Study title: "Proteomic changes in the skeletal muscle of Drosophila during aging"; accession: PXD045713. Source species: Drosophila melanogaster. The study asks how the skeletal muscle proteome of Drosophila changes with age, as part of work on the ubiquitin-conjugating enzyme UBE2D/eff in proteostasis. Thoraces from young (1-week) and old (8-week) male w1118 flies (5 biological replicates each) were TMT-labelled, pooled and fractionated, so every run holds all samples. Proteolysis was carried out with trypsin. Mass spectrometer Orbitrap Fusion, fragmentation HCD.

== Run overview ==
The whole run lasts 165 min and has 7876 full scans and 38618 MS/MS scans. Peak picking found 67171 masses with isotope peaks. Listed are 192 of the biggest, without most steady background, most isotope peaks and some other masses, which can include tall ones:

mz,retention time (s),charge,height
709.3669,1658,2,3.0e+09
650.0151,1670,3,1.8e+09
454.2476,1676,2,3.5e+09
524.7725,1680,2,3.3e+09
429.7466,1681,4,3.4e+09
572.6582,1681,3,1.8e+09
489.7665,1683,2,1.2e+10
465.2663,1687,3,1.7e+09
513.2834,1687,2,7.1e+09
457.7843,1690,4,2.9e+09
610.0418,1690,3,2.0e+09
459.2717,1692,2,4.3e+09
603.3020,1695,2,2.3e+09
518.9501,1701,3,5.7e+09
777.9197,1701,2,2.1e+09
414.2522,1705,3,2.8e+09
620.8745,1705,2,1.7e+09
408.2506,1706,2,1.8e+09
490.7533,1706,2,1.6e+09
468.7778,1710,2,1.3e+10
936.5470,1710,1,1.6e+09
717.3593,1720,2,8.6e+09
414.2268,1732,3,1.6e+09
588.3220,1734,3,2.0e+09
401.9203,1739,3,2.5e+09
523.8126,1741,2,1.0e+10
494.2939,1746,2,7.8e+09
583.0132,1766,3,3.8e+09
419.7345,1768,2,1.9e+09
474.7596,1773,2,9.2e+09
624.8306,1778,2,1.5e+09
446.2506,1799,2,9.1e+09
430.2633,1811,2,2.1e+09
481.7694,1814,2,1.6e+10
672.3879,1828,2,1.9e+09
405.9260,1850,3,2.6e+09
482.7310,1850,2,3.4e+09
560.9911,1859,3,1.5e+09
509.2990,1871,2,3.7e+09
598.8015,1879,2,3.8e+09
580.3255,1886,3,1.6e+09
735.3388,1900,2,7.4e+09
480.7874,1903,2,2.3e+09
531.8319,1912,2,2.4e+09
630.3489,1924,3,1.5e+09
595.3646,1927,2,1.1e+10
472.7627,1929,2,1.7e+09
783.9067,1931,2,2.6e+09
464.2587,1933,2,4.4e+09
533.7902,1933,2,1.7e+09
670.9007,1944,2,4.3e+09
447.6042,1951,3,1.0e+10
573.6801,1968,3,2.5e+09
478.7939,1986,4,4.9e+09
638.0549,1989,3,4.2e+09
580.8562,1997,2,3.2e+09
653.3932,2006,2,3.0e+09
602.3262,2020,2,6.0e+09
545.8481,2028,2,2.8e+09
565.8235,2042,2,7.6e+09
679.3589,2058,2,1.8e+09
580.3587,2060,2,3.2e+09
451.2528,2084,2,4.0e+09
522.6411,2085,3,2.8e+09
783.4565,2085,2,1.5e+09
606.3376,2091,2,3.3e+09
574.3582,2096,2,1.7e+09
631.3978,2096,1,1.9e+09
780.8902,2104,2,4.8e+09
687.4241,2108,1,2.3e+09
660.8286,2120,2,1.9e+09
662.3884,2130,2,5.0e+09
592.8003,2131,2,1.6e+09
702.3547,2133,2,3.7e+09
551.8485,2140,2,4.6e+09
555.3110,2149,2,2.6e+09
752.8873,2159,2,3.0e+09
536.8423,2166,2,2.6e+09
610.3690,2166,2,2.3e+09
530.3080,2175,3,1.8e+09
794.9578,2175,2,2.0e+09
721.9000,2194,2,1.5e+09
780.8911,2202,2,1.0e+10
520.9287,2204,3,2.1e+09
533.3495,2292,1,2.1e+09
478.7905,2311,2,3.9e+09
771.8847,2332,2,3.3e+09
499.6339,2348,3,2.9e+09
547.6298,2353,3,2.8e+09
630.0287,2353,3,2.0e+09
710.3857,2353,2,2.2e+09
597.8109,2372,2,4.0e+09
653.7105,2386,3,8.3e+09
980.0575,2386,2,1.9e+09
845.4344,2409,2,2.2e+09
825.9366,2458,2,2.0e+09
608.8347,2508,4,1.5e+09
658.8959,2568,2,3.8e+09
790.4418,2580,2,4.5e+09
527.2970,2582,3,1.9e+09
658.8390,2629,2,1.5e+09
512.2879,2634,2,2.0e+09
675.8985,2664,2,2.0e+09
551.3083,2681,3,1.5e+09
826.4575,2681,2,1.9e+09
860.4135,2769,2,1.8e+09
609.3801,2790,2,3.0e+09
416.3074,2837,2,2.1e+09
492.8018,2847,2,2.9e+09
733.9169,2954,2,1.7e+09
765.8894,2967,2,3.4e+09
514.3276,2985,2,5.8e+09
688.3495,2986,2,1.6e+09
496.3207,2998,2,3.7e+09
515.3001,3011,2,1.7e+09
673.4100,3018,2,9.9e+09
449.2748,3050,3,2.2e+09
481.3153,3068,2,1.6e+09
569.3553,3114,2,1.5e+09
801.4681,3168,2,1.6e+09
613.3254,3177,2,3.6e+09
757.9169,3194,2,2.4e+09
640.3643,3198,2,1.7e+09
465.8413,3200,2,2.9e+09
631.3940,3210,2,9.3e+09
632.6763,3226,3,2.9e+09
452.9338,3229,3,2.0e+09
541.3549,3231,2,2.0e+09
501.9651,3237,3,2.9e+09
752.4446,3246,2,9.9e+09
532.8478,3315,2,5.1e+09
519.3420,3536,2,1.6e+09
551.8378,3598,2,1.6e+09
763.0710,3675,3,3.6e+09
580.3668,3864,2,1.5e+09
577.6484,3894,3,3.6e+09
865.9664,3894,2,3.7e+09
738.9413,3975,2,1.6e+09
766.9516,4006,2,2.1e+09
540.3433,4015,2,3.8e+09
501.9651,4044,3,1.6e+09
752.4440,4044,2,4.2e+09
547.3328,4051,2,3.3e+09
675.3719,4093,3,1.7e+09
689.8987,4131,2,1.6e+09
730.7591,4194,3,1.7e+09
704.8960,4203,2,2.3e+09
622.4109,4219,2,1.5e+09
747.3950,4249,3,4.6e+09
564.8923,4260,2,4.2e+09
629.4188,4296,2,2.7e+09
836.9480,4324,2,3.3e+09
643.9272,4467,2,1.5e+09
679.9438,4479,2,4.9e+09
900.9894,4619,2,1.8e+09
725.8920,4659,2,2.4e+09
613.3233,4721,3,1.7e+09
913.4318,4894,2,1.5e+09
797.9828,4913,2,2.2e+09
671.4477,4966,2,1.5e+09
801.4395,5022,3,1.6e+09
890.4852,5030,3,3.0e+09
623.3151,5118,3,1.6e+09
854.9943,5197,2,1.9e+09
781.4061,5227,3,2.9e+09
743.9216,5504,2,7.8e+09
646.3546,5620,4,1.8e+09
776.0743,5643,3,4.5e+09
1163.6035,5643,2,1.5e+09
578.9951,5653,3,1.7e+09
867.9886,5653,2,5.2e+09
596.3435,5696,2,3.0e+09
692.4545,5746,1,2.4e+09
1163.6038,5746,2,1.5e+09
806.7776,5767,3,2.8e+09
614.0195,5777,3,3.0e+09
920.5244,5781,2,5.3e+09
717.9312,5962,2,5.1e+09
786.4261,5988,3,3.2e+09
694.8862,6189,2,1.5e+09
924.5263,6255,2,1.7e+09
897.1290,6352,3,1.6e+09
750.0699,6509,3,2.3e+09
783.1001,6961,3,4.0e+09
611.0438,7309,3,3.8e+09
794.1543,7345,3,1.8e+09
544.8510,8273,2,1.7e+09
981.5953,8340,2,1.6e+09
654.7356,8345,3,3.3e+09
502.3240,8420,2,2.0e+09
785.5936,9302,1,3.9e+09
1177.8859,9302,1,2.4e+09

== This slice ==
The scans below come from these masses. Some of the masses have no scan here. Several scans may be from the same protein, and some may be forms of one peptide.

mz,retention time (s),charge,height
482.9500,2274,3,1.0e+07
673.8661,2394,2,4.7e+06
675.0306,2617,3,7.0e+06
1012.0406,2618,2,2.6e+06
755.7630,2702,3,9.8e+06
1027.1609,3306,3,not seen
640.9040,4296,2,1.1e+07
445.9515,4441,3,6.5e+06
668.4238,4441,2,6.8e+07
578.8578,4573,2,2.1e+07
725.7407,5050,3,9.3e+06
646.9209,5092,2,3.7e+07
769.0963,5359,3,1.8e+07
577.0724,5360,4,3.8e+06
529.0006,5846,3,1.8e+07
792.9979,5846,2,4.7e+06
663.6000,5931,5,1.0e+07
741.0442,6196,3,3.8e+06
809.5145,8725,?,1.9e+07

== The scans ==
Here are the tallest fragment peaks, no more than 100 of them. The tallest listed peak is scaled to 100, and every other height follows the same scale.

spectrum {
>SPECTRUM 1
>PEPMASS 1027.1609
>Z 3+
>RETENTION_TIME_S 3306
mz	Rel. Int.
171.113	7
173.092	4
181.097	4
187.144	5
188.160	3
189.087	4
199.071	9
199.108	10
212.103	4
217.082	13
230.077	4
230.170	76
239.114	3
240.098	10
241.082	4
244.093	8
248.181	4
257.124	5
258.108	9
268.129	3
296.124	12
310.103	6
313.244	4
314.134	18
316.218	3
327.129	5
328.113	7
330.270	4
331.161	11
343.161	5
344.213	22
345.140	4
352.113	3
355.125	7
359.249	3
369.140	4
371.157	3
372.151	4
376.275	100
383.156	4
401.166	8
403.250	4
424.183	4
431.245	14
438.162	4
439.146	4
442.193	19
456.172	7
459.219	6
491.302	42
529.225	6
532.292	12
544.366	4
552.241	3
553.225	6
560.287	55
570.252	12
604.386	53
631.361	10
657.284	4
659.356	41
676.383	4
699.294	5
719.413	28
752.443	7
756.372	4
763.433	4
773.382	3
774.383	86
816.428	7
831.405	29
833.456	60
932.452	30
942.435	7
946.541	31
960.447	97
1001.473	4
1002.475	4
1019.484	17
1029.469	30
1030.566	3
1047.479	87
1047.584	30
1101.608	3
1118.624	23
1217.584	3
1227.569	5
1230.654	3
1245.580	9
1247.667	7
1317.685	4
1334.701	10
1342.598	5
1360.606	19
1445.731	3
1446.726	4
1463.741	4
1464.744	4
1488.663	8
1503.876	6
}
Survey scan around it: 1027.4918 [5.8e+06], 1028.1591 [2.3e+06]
Peak annotations: 171.113 (internal PT-CO) | 173.092 (internal AT) | 181.097 (internal PT-H2O) | 189.087 (internal SE-CO) | 199.071 (internal SE-H2O) | 199.108 (internal PT) | 217.082 (internal SE) | 230.077 (internal ND) | 230.170 (whole tag) | 240.098 (internal QE-H2O) | 244.093 (internal DQ) | 257.124 (internal QQ) | 258.108 (internal QE) | 296.124 (internal ESP-H2O) | 314.134 (internal ESP) | 316.218 (a1) | 327.129 (internal TDQ-H2O) | 343.161 (internal LND) | 344.213 (b1) | 345.140 (internal TDQ) | 359.249 (y1-NH3) | 371.157 (internal GESP) | 372.151 (internal DQQ) | 376.275 (y1) | 401.166 (internal EVDG) | 403.250 (a2) | 431.245 (b2) | 442.193 (internal PTDQ) | 491.302 (y2) | 532.292 (a3) | 560.287 (b3) | 570.252 (internal PTDQQ) | 604.386 (y3) | 631.361 (a4) | 659.356 (b4) | 699.294 (internal PTDQQE) | 719.413 (y4) | 756.372 (b5-H2O) | 774.383 (b5) | 816.428 (y5-NH3) | 831.405 (b6) | 833.456 (y5) | 932.452 (a7) | 942.435 (b7-H2O) | 946.541 (y6) | 960.447 (b7) | 1019.484 (a8) | 1029.469 (b8-H2O) | 1030.566 (y7-NH3) | 1047.479 (b8) | 1047.584 (y7) | 1101.608 (y8-NH3) | 1118.624 (y8) | 1217.584 (a10) | 1227.569 (b10-H2O) | 1245.580 (b10) | 1247.667 (y9) | 1334.701 (y10) | 1342.598 (b11-H2O) | 1360.606 (b11) | 1445.731 (y11-H2O) | 1446.726 (y11-NH3) | 1463.741 (y11) | 1464.744 (y11 13C) | 1488.663 (b12)
Peptide candidates:
1. [TMT6plex]-NSEVDGESPTDQQESEATLNDLDK[TMT6plex] (confidence 0.99)
Protein: Fiery mountain, isoform D (fmt, M9PEH8)

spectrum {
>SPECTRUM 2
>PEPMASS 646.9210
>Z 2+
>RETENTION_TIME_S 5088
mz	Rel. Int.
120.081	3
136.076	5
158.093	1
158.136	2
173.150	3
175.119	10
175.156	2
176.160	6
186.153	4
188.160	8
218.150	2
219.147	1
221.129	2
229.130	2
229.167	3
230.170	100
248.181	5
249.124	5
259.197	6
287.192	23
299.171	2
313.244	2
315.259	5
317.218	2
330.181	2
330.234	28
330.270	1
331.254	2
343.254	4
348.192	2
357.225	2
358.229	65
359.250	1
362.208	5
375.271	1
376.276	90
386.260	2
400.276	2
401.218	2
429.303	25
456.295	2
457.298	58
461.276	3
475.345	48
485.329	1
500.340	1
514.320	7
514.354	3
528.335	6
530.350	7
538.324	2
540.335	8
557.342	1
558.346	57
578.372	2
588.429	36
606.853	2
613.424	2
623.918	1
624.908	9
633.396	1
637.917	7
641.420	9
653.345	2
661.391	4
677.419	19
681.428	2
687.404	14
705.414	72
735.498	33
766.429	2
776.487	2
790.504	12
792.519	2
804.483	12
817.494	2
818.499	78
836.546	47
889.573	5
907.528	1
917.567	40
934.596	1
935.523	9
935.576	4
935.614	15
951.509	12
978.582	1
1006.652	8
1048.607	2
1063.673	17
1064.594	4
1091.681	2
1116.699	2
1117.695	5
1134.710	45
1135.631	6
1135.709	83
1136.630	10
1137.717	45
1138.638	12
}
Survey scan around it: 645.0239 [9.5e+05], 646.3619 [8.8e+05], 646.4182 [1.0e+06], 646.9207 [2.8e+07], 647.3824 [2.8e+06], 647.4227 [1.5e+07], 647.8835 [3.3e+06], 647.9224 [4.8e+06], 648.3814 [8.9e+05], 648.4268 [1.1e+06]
Peak annotations: 120.081 (Imm-F) | 230.170 (whole tag) | 315.259 (a1) | 330.181 (internal TFV-H2O) | 343.254 (b1) | 348.192 (internal TFV) | 359.250 (y1-NH3) | 376.276 (y1) | 429.303 (a2) | 457.298 (b2) | 461.276 (internal TFVL) | 530.350 (a3) | 540.335 (b3-H2O) | 558.346 (b3) | 588.429 (y3) | 637.917 (precursor-H2O++) | 677.419 (a4) | 687.404 (b4-H2O) | 705.414 (b4) | 735.498 (y4) | 776.487 (a5) | 804.483 (b5) | 836.546 (y5) | 889.573 (a6) | 917.567 (b6)
Peptide candidates:
1. [TMT6plex]-LNTFVLK[TMT6plex] (confidence 0.80)
2. something else (confidence 0.20)
Protein: Lnk, isoform D (Lnk, A0A0B4LHY5), if the peptide is right
Likely co-fragmented peptide: [TMT6plex]-IGQLYMIAR [z=2] - 175.119 (y1) | 400.276 (b2) | 528.335 (b3) | 641.420 (b4) | 653.345 (y5) | 766.429 (y6) | 935.523 (b6) | 951.509 (y8) | 1048.607 (b7)

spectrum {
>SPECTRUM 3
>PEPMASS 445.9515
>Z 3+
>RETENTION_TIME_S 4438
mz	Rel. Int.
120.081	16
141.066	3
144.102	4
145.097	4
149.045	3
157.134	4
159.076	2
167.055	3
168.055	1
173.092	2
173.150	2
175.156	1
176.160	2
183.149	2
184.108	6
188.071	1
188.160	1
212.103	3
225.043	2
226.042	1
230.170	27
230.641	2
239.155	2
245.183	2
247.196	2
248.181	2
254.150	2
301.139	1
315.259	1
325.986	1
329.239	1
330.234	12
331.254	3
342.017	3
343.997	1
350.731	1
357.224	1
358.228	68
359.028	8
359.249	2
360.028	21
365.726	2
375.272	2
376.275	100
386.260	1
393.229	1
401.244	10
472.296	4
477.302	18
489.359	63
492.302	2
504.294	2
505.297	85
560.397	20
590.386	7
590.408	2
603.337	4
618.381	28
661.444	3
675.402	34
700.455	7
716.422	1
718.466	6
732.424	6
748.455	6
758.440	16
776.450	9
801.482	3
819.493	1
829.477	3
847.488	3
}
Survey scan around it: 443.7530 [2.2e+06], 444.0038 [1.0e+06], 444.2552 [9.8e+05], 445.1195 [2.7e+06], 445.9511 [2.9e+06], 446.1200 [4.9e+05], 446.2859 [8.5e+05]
Peak annotations: 120.081 (Imm-F) | 141.066 (internal GT-H2O) | 145.097 (internal TA-CO) | 159.076 (internal GT) | 173.092 (internal TA) | 230.170 (whole tag) | 245.183 (y2++) | 330.234 (a1) | 350.731 (y5-H2O++) | 358.228 (b1) | 359.249 (y1-NH3) | 376.275 (y1) | 477.302 (a2) | 489.359 (y2) | 505.297 (b2) | 560.397 (y3) | 590.386 (a3) | 618.381 (b3) | 661.444 (y4) | 675.402 (b4) | 700.455 (y5-H2O) | 718.466 (y5) | 748.455 (a5) | 758.440 (b5-H2O) | 776.450 (b5) | 819.493 (a6) | 829.477 (b6-H2O) | 847.488 (b6)
Peptide candidates:
1. [TMT6plex]-QFLGTALK[TMT6plex] (confidence 0.99)
Protein: Lipid droplet-associated hydrolase (sturkopf, Q9W0H3)

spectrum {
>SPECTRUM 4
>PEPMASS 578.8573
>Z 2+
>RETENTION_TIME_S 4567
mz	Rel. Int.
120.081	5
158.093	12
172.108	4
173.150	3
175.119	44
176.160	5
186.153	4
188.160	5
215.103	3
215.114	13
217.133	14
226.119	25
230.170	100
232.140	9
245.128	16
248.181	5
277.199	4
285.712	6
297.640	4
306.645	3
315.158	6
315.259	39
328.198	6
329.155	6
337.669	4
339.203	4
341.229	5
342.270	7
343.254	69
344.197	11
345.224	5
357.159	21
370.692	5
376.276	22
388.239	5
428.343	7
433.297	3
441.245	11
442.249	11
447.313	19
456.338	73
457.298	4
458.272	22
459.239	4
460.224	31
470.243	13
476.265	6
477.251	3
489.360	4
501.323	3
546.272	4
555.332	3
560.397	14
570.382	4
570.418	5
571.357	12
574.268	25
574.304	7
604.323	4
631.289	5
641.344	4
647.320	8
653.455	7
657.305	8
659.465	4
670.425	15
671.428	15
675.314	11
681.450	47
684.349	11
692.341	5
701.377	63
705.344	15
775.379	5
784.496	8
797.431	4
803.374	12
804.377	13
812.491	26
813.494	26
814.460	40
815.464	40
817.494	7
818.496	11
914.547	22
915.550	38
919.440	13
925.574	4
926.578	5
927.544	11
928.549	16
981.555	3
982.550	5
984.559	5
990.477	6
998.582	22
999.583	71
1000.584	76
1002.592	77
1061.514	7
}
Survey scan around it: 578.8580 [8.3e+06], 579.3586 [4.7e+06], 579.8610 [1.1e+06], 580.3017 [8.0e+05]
Peak annotations: 158.093 (y1-NH3) | 175.119 (y1) | 215.114 (y2-NH3) | 230.170 (whole tag) | 232.140 (y2) | 315.259 (a1) | 328.198 (y3-NH3) | 339.203 (internal LPQ) | 343.254 (b1) | 345.224 (y3) | 357.159 (internal PQM) | 428.343 (a2) | 456.338 (b2) | 459.239 (y4-NH3) | 470.243 (internal LPQM) | 476.265 (y4) | 604.323 (y5) | 653.455 (a4) | 681.450 (b4) | 684.349 (y6-NH3) | 701.377 (y6) | 784.496 (a5) | 797.431 (y7-NH3) | 812.491 (b5) | 813.494 (b5 13C) | 814.460 (y7) | 815.464 (y7 13C) | 925.574 (b6)
Peptide candidates:
1. [TMT6plex]-ILPQMIGR (confidence 0.99)
Protein: a variant or close relative of RE06583p (Dmel\CG31810, Q8SX47)

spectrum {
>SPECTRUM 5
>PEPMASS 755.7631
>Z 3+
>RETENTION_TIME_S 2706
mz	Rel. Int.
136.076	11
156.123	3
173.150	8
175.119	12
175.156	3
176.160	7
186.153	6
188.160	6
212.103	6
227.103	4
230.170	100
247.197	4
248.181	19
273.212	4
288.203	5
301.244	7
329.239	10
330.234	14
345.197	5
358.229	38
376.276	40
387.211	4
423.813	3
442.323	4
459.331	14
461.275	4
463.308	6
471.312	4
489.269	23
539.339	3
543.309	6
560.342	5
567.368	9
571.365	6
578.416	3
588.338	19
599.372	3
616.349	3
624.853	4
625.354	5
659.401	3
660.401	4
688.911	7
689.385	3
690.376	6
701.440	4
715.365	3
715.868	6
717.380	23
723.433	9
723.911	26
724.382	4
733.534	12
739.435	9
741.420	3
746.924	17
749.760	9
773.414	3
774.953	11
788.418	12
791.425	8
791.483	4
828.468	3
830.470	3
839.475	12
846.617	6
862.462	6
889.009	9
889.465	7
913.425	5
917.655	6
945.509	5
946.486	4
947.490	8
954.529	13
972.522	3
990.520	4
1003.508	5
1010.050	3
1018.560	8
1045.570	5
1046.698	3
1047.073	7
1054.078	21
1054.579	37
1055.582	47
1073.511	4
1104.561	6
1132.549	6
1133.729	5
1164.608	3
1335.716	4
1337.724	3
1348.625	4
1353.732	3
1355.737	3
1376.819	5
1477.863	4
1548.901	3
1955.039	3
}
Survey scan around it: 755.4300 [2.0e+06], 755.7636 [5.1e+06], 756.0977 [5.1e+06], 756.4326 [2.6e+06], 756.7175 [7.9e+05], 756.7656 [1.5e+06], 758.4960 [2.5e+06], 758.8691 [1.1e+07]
Peak annotations: 230.170 (whole tag) | 330.234 (a1) | 358.229 (b1) | 376.276 (y1) | 423.813 (y3++) | 459.331 (y4++) | 461.275 (a2) | 489.269 (b2) | 560.342 (a3) | 567.368 (y6++) | 588.338 (b3) | 660.401 (y8++) | 688.911 (y9++) | 689.385 (a4) | 717.380 (b4) | 733.534 (y2) | 739.435 (y10++) | 749.760 (precursor-H2O+++) | 774.953 (y11++) | 788.418 (b5) | 830.470 (y12-H2O++) | 839.475 (y12++) | 846.617 (y3) | 889.009 (y13++) | 889.465 (b6) | 917.655 (y4) | 945.509 (b14++) | 946.486 (b7) | 954.529 (y14++) | 1003.508 (b8) | 1046.698 (y5) | 1104.561 (a9) | 1132.549 (b9) | 1133.729 (y6) | 1348.625 (b11) | 1376.819 (y9) | 1477.863 (y10) | 1548.901 (y11)
Peptide candidates:
1. [TMT6plex]-QMVEATGGESEALK[TMT6plex]K[TMT6plex] (confidence 0.99)
Protein: RE51716p (CG5789, A8WHL5)

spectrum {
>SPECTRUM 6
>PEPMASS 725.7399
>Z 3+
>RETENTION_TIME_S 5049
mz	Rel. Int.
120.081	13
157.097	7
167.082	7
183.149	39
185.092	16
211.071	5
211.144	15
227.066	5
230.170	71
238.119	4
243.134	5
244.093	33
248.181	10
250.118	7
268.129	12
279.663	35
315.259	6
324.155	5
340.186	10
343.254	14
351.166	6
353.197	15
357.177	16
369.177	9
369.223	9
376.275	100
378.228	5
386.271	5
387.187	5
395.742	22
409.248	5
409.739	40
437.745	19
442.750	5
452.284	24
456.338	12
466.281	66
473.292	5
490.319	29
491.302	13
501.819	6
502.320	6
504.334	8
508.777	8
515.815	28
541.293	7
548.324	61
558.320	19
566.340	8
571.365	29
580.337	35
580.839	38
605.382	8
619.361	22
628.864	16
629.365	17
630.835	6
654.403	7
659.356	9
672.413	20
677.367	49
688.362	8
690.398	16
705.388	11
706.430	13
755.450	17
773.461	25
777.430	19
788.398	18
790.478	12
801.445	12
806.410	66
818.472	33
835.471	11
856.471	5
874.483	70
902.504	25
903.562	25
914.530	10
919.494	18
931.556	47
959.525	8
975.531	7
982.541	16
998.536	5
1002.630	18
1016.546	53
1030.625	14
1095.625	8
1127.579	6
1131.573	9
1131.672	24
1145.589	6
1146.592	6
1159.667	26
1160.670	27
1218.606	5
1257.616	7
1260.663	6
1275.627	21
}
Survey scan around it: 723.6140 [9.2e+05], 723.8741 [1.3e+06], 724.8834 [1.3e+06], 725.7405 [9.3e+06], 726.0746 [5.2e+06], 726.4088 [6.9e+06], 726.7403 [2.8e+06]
Peak annotations: 120.081 (Imm-F) | 183.149 (internal PI-CO) | 211.144 (internal PI) | 230.170 (whole tag) | 243.134 (internal IE) | 279.663 (b3++) | 340.186 (internal EPI) | 353.197 (b4++) | 376.275 (y1) | 386.271 (b1) | 409.739 (b5++) | 466.281 (b6++) | 473.292 (y2-H2O) | 491.302 (y2) | 508.777 (y7++) | 515.815 (b7++) | 541.293 (b3-NH3) | 548.324 (y3) | 558.320 (b3) | 580.337 (b8++) | 580.839 (b8++ 13C) | 628.864 (b9++) | 629.365 (b9++ 13C) | 659.356 (y4-H2O) | 677.367 (y4) | 688.362 (b4-NH3) | 705.388 (b4) | 788.398 (y5-H2O) | 790.478 (a5) | 801.445 (b5-NH3) | 806.410 (y5) | 818.472 (b5) | 903.562 (a6) | 914.530 (b6-NH3) | 919.494 (y6) | 931.556 (b6) | 998.536 (y7-H2O) | 1002.630 (a7) | 1016.546 (y7) | 1030.625 (b7) | 1127.579 (y8-H2O) | 1131.672 (a8) | 1145.589 (y8) | 1146.592 (y8 13C) | 1159.667 (b8) | 1160.670 (b8 13C)
Peptide candidates:
1. [TMT6plex]-RGDFLLVEPIEEGDK[TMT6plex] (confidence 0.99)
Protein: Probable RNA-binding protein EIF1AD (CG31957, Q8IQ13)

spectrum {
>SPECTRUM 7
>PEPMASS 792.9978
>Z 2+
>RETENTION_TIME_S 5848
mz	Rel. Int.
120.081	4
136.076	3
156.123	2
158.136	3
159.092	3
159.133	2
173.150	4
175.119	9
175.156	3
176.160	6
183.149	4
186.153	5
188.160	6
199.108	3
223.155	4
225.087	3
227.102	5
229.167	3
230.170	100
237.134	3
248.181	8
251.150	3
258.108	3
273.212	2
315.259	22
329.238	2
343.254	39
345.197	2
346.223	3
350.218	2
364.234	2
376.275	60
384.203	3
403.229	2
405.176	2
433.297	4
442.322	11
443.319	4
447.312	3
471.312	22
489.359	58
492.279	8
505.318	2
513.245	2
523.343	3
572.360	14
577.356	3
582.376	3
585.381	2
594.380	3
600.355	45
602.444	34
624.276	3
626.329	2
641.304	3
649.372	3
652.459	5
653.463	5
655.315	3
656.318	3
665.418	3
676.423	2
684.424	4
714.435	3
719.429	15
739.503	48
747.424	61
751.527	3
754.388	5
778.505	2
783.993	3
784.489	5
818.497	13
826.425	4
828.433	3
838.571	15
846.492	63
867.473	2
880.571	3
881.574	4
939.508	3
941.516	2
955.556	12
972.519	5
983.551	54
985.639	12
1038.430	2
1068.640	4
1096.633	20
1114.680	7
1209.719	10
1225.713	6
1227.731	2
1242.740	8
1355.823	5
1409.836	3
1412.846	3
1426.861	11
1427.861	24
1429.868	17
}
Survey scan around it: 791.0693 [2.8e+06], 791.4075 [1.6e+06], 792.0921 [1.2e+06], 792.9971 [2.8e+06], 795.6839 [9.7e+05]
Peak annotations: 120.081 (Imm-F) | 223.155 (internal HI-CO) | 230.170 (whole tag) | 237.134 (internal VH) | 251.150 (internal HI) | 258.108 (internal QE) | 315.259 (a1) | 343.254 (b1) | 350.218 (internal VHI) | 364.234 (internal HIL) | 376.275 (y1) | 384.203 (internal FVH) | 405.176 (internal QEF) | 443.319 (a2) | 471.312 (b2) | 489.359 (y2) | 492.279 (b6++) | 513.245 (internal EFVH) | 572.360 (a3) | 600.355 (b3) | 602.444 (y3) | 719.429 (a4) | 739.503 (y4) | 747.424 (b4) | 783.993 (precursor-H2O++) | 784.489 (precursor-NH3++) | 818.497 (a5) | 838.571 (y5) | 846.492 (b5) | 955.556 (a6) | 983.551 (b6) | 985.639 (y6) | 1068.640 (a7) | 1096.633 (b7) | 1114.680 (y7) | 1209.719 (b8) | 1225.713 (y8-NH3) | 1242.740 (y8)
Peptide candidates:
1. [TMT6plex]-LQEFVHILK[TMT6plex] (confidence 0.99)
Protein: Fiery mountain, isoform D (fmt, M9PEH8)

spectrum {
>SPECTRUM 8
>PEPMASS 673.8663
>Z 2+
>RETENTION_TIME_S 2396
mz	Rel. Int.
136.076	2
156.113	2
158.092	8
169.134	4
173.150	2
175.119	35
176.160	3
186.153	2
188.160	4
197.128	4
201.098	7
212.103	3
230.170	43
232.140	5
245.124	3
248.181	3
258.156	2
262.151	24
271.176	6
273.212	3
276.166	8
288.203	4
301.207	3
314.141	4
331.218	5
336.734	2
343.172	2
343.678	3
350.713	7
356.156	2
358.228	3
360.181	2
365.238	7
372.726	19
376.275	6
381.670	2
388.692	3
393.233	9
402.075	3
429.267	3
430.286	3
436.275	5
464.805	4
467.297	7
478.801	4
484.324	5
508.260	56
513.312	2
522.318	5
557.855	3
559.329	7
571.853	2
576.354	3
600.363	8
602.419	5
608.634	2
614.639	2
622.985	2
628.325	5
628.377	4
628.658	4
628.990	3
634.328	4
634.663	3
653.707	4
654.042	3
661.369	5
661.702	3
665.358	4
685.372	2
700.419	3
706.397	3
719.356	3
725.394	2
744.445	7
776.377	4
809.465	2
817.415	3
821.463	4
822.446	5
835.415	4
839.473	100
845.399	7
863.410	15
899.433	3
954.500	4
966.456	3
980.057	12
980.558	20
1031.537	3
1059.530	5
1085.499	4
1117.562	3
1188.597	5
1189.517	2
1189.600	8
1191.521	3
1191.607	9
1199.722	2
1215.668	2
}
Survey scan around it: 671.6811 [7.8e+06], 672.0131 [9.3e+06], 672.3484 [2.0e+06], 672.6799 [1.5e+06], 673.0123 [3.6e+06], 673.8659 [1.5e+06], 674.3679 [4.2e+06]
Peak annotations: 136.076 (Imm-Y) | 158.092 (y1-NH3) | 169.134 (internal PV-CO) | 175.119 (y1) | 197.128 (internal PV) | 212.103 (internal PN) | 230.170 (whole tag) | 271.176 (y2-NH3) | 288.203 (y2) | 356.156 (internal PNGS) | 365.238 (a1) | 393.233 (b1) | 467.297 (y4-NH3) | 484.324 (y4) | 508.260 (b2) | 628.377 (y6) | 665.358 (precursor-NH3++) | 719.356 (b4) | 725.394 (y7-NH3) | 776.377 (b5) | 821.463 (y8-H2O) | 822.446 (y8-NH3) | 835.415 (a6) | 839.473 (y8) | 845.399 (b6-H2O) | 863.410 (b6) | 954.500 (y9) | 1031.537 (a8) | 1059.530 (b8)
Peptide candidates:
1. [TMT6plex]-YDPNGSPVLR (confidence 0.99)
Protein: RE51716p (CG5789, A8WHL5)

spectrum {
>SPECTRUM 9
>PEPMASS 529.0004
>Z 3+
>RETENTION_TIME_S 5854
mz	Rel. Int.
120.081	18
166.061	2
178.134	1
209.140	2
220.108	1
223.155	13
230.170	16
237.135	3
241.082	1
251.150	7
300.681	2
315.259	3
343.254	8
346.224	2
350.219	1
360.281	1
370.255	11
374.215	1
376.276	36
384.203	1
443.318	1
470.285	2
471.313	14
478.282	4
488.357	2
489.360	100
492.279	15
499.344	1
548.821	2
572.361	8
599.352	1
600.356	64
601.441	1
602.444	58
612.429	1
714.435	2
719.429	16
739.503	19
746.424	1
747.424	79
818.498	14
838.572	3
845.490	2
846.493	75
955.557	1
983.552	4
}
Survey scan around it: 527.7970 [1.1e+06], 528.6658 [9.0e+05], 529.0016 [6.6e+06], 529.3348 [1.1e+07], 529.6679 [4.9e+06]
Same neutral mass as scan 7, in a different charge state and at about the same time. Recurring here: that scan's b5, b6, b6++, y1, y2, y3, y4 and y5.
Peak annotations: 120.081 (Imm-F) | 209.140 (internal VH-CO) | 223.155 (internal HI-CO) | 230.170 (whole tag) | 237.135 (internal VH) | 251.150 (internal HI) | 315.259 (a1) | 343.254 (b1) | 350.219 (internal VHI) | 370.255 (y4++) | 376.276 (y1) | 384.203 (internal FVH) | 443.318 (a2) | 471.313 (b2) | 489.360 (y2) | 492.279 (b6++) | 548.821 (b7++) | 572.361 (a3) | 600.356 (b3) | 602.444 (y3) | 719.429 (a4) | 739.503 (y4) | 747.424 (b4) | 818.498 (a5) | 838.572 (y5) | 846.493 (b5) | 955.557 (a6) | 983.552 (b6)
Peptide candidates:
1. [TMT6plex]-LQEFVHILK[TMT6plex] (confidence 0.99)
Protein: Fiery mountain, isoform D (fmt, M9PEH8)

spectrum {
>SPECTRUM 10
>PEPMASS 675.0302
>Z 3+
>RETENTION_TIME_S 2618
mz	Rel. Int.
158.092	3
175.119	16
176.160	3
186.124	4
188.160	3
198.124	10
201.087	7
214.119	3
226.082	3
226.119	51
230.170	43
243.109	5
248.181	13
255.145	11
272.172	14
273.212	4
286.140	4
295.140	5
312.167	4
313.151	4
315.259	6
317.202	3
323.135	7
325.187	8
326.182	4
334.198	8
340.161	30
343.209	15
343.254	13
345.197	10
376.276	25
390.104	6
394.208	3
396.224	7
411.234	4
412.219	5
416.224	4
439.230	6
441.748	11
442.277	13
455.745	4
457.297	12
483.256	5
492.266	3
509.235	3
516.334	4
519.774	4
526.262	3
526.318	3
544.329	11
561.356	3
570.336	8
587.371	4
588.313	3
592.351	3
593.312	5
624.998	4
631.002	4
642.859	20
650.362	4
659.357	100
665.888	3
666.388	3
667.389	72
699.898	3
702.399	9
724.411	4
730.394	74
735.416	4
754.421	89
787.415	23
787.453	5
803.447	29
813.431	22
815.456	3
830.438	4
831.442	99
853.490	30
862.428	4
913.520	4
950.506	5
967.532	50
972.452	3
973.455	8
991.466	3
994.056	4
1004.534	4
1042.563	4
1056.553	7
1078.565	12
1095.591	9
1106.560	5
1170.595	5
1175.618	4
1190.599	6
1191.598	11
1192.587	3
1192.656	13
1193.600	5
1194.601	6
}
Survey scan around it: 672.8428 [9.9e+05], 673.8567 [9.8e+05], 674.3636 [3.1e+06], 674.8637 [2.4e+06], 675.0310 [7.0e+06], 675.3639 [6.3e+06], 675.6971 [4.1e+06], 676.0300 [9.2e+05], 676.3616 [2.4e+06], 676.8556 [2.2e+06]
Peak annotations: 158.092 (y1-NH3) | 175.119 (y1) | 186.124 (internal NV-CO) | 198.124 (internal PQ-CO) | 214.119 (internal NV) | 226.119 (internal PQ) | 230.170 (whole tag) | 243.109 (internal QN) | 255.145 (y2-NH3) | 272.172 (y2) | 295.140 (internal SPQ-H2O) | 313.151 (internal SPQ) | 315.259 (a1) | 325.187 (internal PQV) | 326.182 (y3-NH3) | 334.198 (y6++) | 340.161 (internal PQN) | 343.209 (y3) | 343.254 (b1) | 396.224 (internal PQVA) | 412.219 (internal VSPQ) | 439.230 (internal PQNV) | 442.277 (y4) | 457.297 (b2) | 516.334 (a3) | 526.262 (internal PQNVS) | 526.318 (b3-H2O) | 544.329 (b3) | 570.336 (y5) | 588.313 (y11-NH3++) | 650.362 (y6-NH3) | 659.357 (b4) | 667.389 (y6) | 702.399 (a5) | 730.394 (b5) | 754.421 (y7) | 803.447 (a6) | 813.431 (b6-H2O) | 831.442 (b6) | 853.490 (y8) | 950.506 (y9-NH3) | 967.532 (y9) | 1056.553 (b8) | 1078.565 (y10-NH3) | 1095.591 (y10) | 1170.595 (b9) | 1175.618 (y11-NH3)
Peptide candidates:
1. [TMT6plex]-LNSDATPQNVSPQVAPR (confidence 0.99)
Protein: RING-type E3 ubiquitin transferase (mib2, Q9VJ14)

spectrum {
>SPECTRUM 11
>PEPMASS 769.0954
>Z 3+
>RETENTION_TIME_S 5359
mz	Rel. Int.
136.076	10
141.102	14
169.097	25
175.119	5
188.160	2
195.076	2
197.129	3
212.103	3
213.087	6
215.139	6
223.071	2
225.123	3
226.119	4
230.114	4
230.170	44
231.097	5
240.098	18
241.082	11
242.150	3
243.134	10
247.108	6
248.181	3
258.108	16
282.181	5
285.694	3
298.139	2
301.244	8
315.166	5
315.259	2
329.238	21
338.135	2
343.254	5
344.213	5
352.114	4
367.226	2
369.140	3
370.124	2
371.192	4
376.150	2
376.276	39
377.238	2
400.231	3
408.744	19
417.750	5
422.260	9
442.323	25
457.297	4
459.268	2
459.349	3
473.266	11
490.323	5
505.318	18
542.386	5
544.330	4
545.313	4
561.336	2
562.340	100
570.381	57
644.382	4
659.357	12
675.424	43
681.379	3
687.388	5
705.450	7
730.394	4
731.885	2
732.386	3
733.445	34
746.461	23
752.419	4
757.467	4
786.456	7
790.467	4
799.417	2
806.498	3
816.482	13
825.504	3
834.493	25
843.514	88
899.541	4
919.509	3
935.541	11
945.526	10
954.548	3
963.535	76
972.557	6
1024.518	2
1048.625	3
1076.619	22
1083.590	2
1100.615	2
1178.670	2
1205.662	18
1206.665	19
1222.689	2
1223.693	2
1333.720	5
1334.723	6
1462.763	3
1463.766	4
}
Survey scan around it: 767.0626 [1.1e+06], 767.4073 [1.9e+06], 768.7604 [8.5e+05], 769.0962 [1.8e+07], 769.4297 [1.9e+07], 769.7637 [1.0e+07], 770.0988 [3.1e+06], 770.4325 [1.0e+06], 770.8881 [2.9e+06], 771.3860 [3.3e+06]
Peak annotations: 136.076 (Imm-Y) | 141.102 (internal PA-CO) | 169.097 (internal PA) | 213.087 (internal TE-H2O) | 215.139 (internal EL-CO) | 225.123 (internal EL-H2O) | 230.114 (internal EQ-CO) | 230.170 (whole tag) | 231.097 (internal TE) | 240.098 (internal EQ-H2O) | 242.150 (internal LQ) | 243.134 (internal EL) | 258.108 (internal EQ) | 282.181 (internal PAL) | 298.139 (internal EPA) | 301.244 (a1) | 329.238 (b1) | 371.192 (internal LEQ) | 376.276 (y1) | 422.260 (y6++) | 442.323 (b2) | 505.318 (y2) | 542.386 (a3) | 544.330 (y3-H2O) | 545.313 (y3-NH3) | 562.340 (y3) | 570.381 (b3) | 675.424 (y4) | 705.450 (a4) | 733.445 (b4) | 746.461 (y5) | 806.498 (a5) | 816.482 (b5-H2O) | 825.504 (y6-H2O) | 834.493 (b5) | 843.514 (y6) | 935.541 (a6) | 945.526 (b6-H2O) | 954.548 (y7-H2O) | 963.535 (b6) | 972.557 (y7) | 1048.625 (a7) | 1076.619 (b7) | 1083.590 (y8-NH3) | 1100.615 (y8) | 1205.662 (b8) | 1206.665 (b8 13C) | 1333.720 (b9) | 1334.723 (b9 13C) | 1462.763 (b10) | 1463.766 (b10 13C)
Peptide candidates:
1. [TMT6plex]-VLQYTELEQEPALGEK[TMT6plex] (confidence 0.99)
Protein: RE51716p (CG5789, A8WHL5)

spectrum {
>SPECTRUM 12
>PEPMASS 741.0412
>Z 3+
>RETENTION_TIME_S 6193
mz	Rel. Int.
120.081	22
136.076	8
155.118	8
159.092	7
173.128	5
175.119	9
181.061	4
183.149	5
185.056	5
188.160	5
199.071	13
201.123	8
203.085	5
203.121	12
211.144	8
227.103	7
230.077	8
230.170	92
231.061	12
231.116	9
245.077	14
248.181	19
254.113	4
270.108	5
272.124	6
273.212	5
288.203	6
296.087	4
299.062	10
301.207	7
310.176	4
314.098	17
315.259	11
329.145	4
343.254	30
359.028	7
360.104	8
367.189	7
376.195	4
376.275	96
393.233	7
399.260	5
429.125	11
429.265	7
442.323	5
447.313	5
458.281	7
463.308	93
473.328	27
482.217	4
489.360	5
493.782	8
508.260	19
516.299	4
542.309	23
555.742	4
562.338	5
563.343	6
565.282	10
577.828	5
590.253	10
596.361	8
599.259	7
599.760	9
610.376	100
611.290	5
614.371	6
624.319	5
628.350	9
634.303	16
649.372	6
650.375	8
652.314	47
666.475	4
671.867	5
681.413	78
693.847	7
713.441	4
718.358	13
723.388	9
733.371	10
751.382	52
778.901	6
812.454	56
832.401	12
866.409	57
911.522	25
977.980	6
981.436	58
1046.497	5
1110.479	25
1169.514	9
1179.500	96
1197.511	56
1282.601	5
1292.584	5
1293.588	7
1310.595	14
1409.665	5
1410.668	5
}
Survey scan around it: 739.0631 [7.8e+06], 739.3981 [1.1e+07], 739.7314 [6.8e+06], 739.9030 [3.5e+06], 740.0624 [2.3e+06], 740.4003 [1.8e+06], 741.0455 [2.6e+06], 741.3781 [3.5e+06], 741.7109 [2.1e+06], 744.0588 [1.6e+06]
Peak annotations: 120.081 (Imm-F) | 136.076 (Imm-Y) | 173.128 (internal SI-CO) | 201.123 (internal SI) | 203.085 (internal MA) | 203.121 (internal VM-CO) | 230.170 (whole tag) | 231.061 (internal DD) | 231.116 (internal VM) | 245.077 (internal DE) | 360.104 (internal DDE) | 376.275 (y1) | 393.233 (b1) | 463.308 (y2) | 508.260 (b2) | 565.282 (b3) | 610.376 (y3) | 624.319 (a4) | 634.303 (b4-H2O) | 652.314 (b4) | 681.413 (y4) | 723.388 (a5) | 733.371 (b5-H2O) | 751.382 (b5) | 812.454 (y5) | 866.409 (b6) | 911.522 (y6) | 981.436 (b7) | 1110.479 (b8) | 1169.514 (a9) | 1179.500 (b9-H2O) | 1197.511 (b9) | 1282.601 (a10) | 1292.584 (b10-H2O) | 1293.588 (b10-H2O 13C) | 1310.595 (b10) | 1409.665 (b11) | 1410.668 (b11 13C)
Peptide candidates:
1. [TMT6plex]-YDGSVDDESIVMAFSK[TMT6plex] (confidence 0.99)
Protein: DNA topoisomerase 2 (Top2, P15348)

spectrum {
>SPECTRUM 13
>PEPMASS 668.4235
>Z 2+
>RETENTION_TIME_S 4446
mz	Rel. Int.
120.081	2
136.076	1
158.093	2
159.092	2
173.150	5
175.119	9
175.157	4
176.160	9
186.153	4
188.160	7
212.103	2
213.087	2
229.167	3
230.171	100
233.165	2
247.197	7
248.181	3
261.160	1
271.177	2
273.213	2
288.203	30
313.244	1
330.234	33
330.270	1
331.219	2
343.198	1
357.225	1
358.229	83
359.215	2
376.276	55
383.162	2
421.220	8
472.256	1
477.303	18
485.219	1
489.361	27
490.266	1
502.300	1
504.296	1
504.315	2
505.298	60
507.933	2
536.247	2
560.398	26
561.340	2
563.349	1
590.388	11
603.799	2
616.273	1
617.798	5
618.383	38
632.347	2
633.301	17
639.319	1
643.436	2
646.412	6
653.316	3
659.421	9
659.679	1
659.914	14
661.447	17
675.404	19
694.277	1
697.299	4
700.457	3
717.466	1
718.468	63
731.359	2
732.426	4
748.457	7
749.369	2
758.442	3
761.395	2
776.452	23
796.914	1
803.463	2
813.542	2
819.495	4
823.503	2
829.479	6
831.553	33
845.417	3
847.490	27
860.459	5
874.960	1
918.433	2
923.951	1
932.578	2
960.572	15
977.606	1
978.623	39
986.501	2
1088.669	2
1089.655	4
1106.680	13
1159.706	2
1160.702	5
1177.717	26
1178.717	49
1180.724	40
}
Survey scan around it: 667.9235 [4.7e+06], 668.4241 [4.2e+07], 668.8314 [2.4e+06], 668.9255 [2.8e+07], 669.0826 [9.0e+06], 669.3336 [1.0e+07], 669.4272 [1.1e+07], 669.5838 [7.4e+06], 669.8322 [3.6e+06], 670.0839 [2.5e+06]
The same neutral mass as scan 3, in a different charge state and at about the same time. Shared peaks include scan 3's b4, b5, b6, y1, y2, y3, y4 and y5.
Peak annotations: 120.081 (Imm-F) | 230.171 (whole tag) | 233.165 (internal FL-CO) | 261.160 (internal FL) | 330.234 (a1) | 343.198 (internal LGTA) | 358.229 (b1) | 376.276 (y1) | 477.303 (a2) | 489.361 (y2) | 505.298 (b2) | 560.398 (y3) | 590.388 (a3) | 618.383 (b3) | 643.436 (y4-H2O) | 659.421 (precursor-H2O++) | 659.914 (precursor-NH3++) | 661.447 (y4) | 675.404 (b4) | 700.457 (y5-H2O) | 718.468 (y5) | 748.457 (a5) | 758.442 (b5-H2O) | 776.452 (b5) | 813.542 (y6-H2O) | 819.495 (a6) | 829.479 (b6-H2O) | 831.553 (y6) | 847.490 (b6) | 932.578 (a7) | 960.572 (b7) | 978.623 (y7)
Peptide candidates:
1. [TMT6plex]-QFLGTALK[TMT6plex] (confidence 0.99)
Protein: Lipid droplet-associated hydrolase (sturkopf, Q9W0H3)

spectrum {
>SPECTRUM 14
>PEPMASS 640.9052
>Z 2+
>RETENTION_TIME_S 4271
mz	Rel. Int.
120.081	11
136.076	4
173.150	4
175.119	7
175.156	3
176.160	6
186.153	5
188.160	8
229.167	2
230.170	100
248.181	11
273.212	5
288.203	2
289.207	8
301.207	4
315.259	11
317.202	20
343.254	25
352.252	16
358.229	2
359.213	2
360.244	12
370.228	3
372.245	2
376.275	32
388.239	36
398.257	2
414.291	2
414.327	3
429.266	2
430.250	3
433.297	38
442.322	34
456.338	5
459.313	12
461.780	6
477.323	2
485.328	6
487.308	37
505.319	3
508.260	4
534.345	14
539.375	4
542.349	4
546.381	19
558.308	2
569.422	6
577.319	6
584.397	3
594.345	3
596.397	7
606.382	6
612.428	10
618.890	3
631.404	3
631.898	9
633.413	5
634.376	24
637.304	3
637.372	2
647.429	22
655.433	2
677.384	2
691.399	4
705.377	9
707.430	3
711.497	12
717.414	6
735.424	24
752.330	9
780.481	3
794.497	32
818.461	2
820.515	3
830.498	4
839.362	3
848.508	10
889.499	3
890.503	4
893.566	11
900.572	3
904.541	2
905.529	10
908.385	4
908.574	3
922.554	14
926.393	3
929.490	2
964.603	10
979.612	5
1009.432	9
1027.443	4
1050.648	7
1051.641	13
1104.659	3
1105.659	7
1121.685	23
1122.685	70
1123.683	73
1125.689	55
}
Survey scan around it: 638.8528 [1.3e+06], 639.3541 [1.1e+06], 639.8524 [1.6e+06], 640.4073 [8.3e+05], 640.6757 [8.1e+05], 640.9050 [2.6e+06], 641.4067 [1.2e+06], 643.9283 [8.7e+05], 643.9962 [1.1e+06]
Peak annotations: 120.081 (Imm-F) | 230.170 (whole tag) | 289.207 (a1) | 317.202 (b1) | 360.244 (a2) | 370.228 (b2-H2O) | 376.275 (y1) | 388.239 (b2) | 433.297 (y2) | 459.313 (a3) | 487.308 (b3) | 546.381 (y3) | 606.382 (a4) | 631.898 (precursor-H2O++) | 634.376 (b4) | 647.429 (y4) | 707.430 (a5) | 717.414 (b5-H2O) | 735.424 (b5) | 794.497 (y5) | 820.515 (a6) | 830.498 (b6-H2O) | 848.508 (b6) | 893.566 (y6) | 905.529 (b7) | 964.603 (y7)
Peptide candidates:
1. [TMT6plex]-SAVFTLGK[TMT6plex] (confidence 0.99)
Protein: RE06583p (Dmel\CG31810, Q8SX47)

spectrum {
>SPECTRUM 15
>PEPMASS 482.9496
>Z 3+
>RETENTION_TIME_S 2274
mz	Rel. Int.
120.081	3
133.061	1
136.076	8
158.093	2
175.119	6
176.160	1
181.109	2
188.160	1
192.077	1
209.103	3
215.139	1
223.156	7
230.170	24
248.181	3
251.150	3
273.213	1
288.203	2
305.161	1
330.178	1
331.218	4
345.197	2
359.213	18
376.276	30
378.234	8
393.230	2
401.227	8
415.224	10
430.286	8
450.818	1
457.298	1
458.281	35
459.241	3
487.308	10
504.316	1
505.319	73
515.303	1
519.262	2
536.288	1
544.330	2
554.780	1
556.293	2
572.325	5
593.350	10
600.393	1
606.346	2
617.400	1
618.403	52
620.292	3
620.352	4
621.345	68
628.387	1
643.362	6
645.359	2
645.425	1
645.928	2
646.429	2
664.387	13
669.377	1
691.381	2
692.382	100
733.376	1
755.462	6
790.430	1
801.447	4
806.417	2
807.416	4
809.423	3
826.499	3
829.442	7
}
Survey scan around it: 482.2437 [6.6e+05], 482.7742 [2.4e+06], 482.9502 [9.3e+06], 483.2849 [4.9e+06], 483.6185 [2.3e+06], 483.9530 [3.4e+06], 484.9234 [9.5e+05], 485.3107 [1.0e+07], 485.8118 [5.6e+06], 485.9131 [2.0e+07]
Peak annotations: 136.076 (Imm-Y) | 181.109 (internal AH-CO) | 209.103 (internal AH) | 223.156 (internal HI-CO) | 230.170 (whole tag) | 251.150 (internal HI) | 331.218 (a1) | 359.213 (b1) | 376.276 (y1) | 378.234 (y4++) | 415.224 (b5++) | 430.286 (a2) | 458.281 (b2) | 487.308 (y2-H2O) | 505.319 (y2) | 536.288 (b7++) | 593.350 (a3) | 600.393 (y3-H2O) | 618.403 (y3) | 621.345 (b3) | 664.387 (a4) | 692.382 (b4) | 755.462 (y4) | 801.447 (a5) | 826.499 (y5) | 829.442 (b5)
Peptide candidates:
1. [TMT6plex]-EVYAHIEK[TMT6plex] (confidence 0.99)
Protein: RE06583p (Dmel\CG31810, Q8SX47)

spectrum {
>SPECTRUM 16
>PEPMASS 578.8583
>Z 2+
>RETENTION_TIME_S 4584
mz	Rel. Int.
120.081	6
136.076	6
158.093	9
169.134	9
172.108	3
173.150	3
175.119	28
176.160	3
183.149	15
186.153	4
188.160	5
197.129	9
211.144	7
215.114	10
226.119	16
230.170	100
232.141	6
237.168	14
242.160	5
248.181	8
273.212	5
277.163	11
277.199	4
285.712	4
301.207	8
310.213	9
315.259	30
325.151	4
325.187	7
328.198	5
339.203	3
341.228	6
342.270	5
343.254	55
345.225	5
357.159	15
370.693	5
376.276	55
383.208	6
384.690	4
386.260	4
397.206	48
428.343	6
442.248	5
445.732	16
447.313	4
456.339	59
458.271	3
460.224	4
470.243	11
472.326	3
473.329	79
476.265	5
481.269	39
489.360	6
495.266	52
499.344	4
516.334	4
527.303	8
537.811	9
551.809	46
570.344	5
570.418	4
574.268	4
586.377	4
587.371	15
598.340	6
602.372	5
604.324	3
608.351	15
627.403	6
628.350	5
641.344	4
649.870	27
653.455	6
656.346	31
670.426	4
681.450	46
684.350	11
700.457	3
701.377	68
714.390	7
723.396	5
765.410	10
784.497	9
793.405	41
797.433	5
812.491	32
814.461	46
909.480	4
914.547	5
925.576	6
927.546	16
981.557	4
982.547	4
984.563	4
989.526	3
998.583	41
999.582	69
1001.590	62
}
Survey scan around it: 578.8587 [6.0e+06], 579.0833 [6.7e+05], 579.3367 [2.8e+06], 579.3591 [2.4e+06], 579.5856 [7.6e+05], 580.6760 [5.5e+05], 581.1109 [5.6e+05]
Same precursor as scan 4 and at about the same time. Recurring here: scan 4's b6, y1, y2, y3, y4, y5, y6 and y7.
Peak annotations: 158.093 (y1-NH3) | 175.119 (y1) | 215.114 (y2-NH3) | 230.170 (whole tag) | 232.141 (y2) | 315.259 (a1) | 328.198 (y3-NH3) | 339.203 (internal LPQ) | 343.254 (b1) | 345.225 (y3) | 357.159 (internal PQM) | 428.343 (a2) | 456.339 (b2) | 470.243 (internal LPQM) | 476.265 (y4) | 570.344 (precursor-NH3++) | 604.324 (y5) | 653.455 (a4) | 681.450 (b4) | 684.350 (y6-NH3) | 701.377 (y6) | 784.497 (a5) | 797.433 (y7-NH3) | 812.491 (b5) | 814.461 (y7) | 925.576 (b6)
Peptide candidates:
1. [TMT6plex]-ILPQMIGR (confidence 0.99)
Protein: a variant or close relative of RE06583p (Dmel\CG31810, Q8SX47)

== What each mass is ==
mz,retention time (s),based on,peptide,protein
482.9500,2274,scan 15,[TMT6plex]-EVYAHIEK[TMT6plex],RE06583p (Q8SX47)
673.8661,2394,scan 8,[TMT6plex]-YDPNGSPVLR,RE51716p (A8WHL5)
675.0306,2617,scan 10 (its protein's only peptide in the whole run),[TMT6plex]-LNSDATPQNVSPQVAPR,mib2 (rests on one peptide)
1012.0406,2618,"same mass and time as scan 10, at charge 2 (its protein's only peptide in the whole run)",[TMT6plex]-LNSDATPQNVSPQVAPR,mib2 (rests on one peptide)
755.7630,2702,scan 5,[TMT6plex]-QMVEATGGESEALK[TMT6plex]K[TMT6plex],RE51716p (A8WHL5)
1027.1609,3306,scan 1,[TMT6plex]-NSEVDGESPTDQQESEATLNDLDK[TMT6plex],fmt
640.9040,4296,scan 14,[TMT6plex]-SAVFTLGK[TMT6plex],RE06583p (Q8SX47)
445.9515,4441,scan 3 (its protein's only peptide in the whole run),[TMT6plex]-QFLGTALK[TMT6plex],sturkopf (rests on one peptide)
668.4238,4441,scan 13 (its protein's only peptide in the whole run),[TMT6plex]-QFLGTALK[TMT6plex],sturkopf (rests on one peptide)
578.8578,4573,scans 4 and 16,[TMT6plex]-ILPQMIGR,a variant or close relative of RE06583p (Q8SX47)
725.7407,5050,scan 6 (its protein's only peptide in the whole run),[TMT6plex]-RGDFLLVEPIEEGDK[TMT6plex],CG31957 (rests on one peptide)
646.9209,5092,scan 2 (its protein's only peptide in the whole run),[TMT6plex]-LNTFVLK[TMT6plex] (uncertain),"Lnk, if the peptide is right (rests on one peptide)"
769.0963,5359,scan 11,[TMT6plex]-VLQYTELEQEPALGEK[TMT6plex],RE51716p (A8WHL5)
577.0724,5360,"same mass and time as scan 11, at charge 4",[TMT6plex]-VLQYTELEQEPALGEK[TMT6plex],RE51716p (A8WHL5)
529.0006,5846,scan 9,[TMT6plex]-LQEFVHILK[TMT6plex],fmt
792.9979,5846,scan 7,[TMT6plex]-LQEFVHILK[TMT6plex],fmt
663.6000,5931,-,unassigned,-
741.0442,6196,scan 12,[TMT6plex]-YDGSVDDESIVMAFSK[TMT6plex],Top2
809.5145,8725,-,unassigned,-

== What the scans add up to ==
- Scans 1, 7 and 9: 2 peptides of Fiery mountain, isoform D (fmt, M9PEH8). These scans cover residues 334-342 and 539-562 of its 996 residues.
- Scans 4, 14, 15 and 16: 3 peptides of RE06583p (Dmel\CG31810, Q8SX47) or of its close relatives.
- Scans 5, 8 and 11: 3 peptides of RE51716p (CG5789, A8WHL5). These scans cover residues 1110-1125, 1146-1155 and 1363-1377 of its 1402 residues.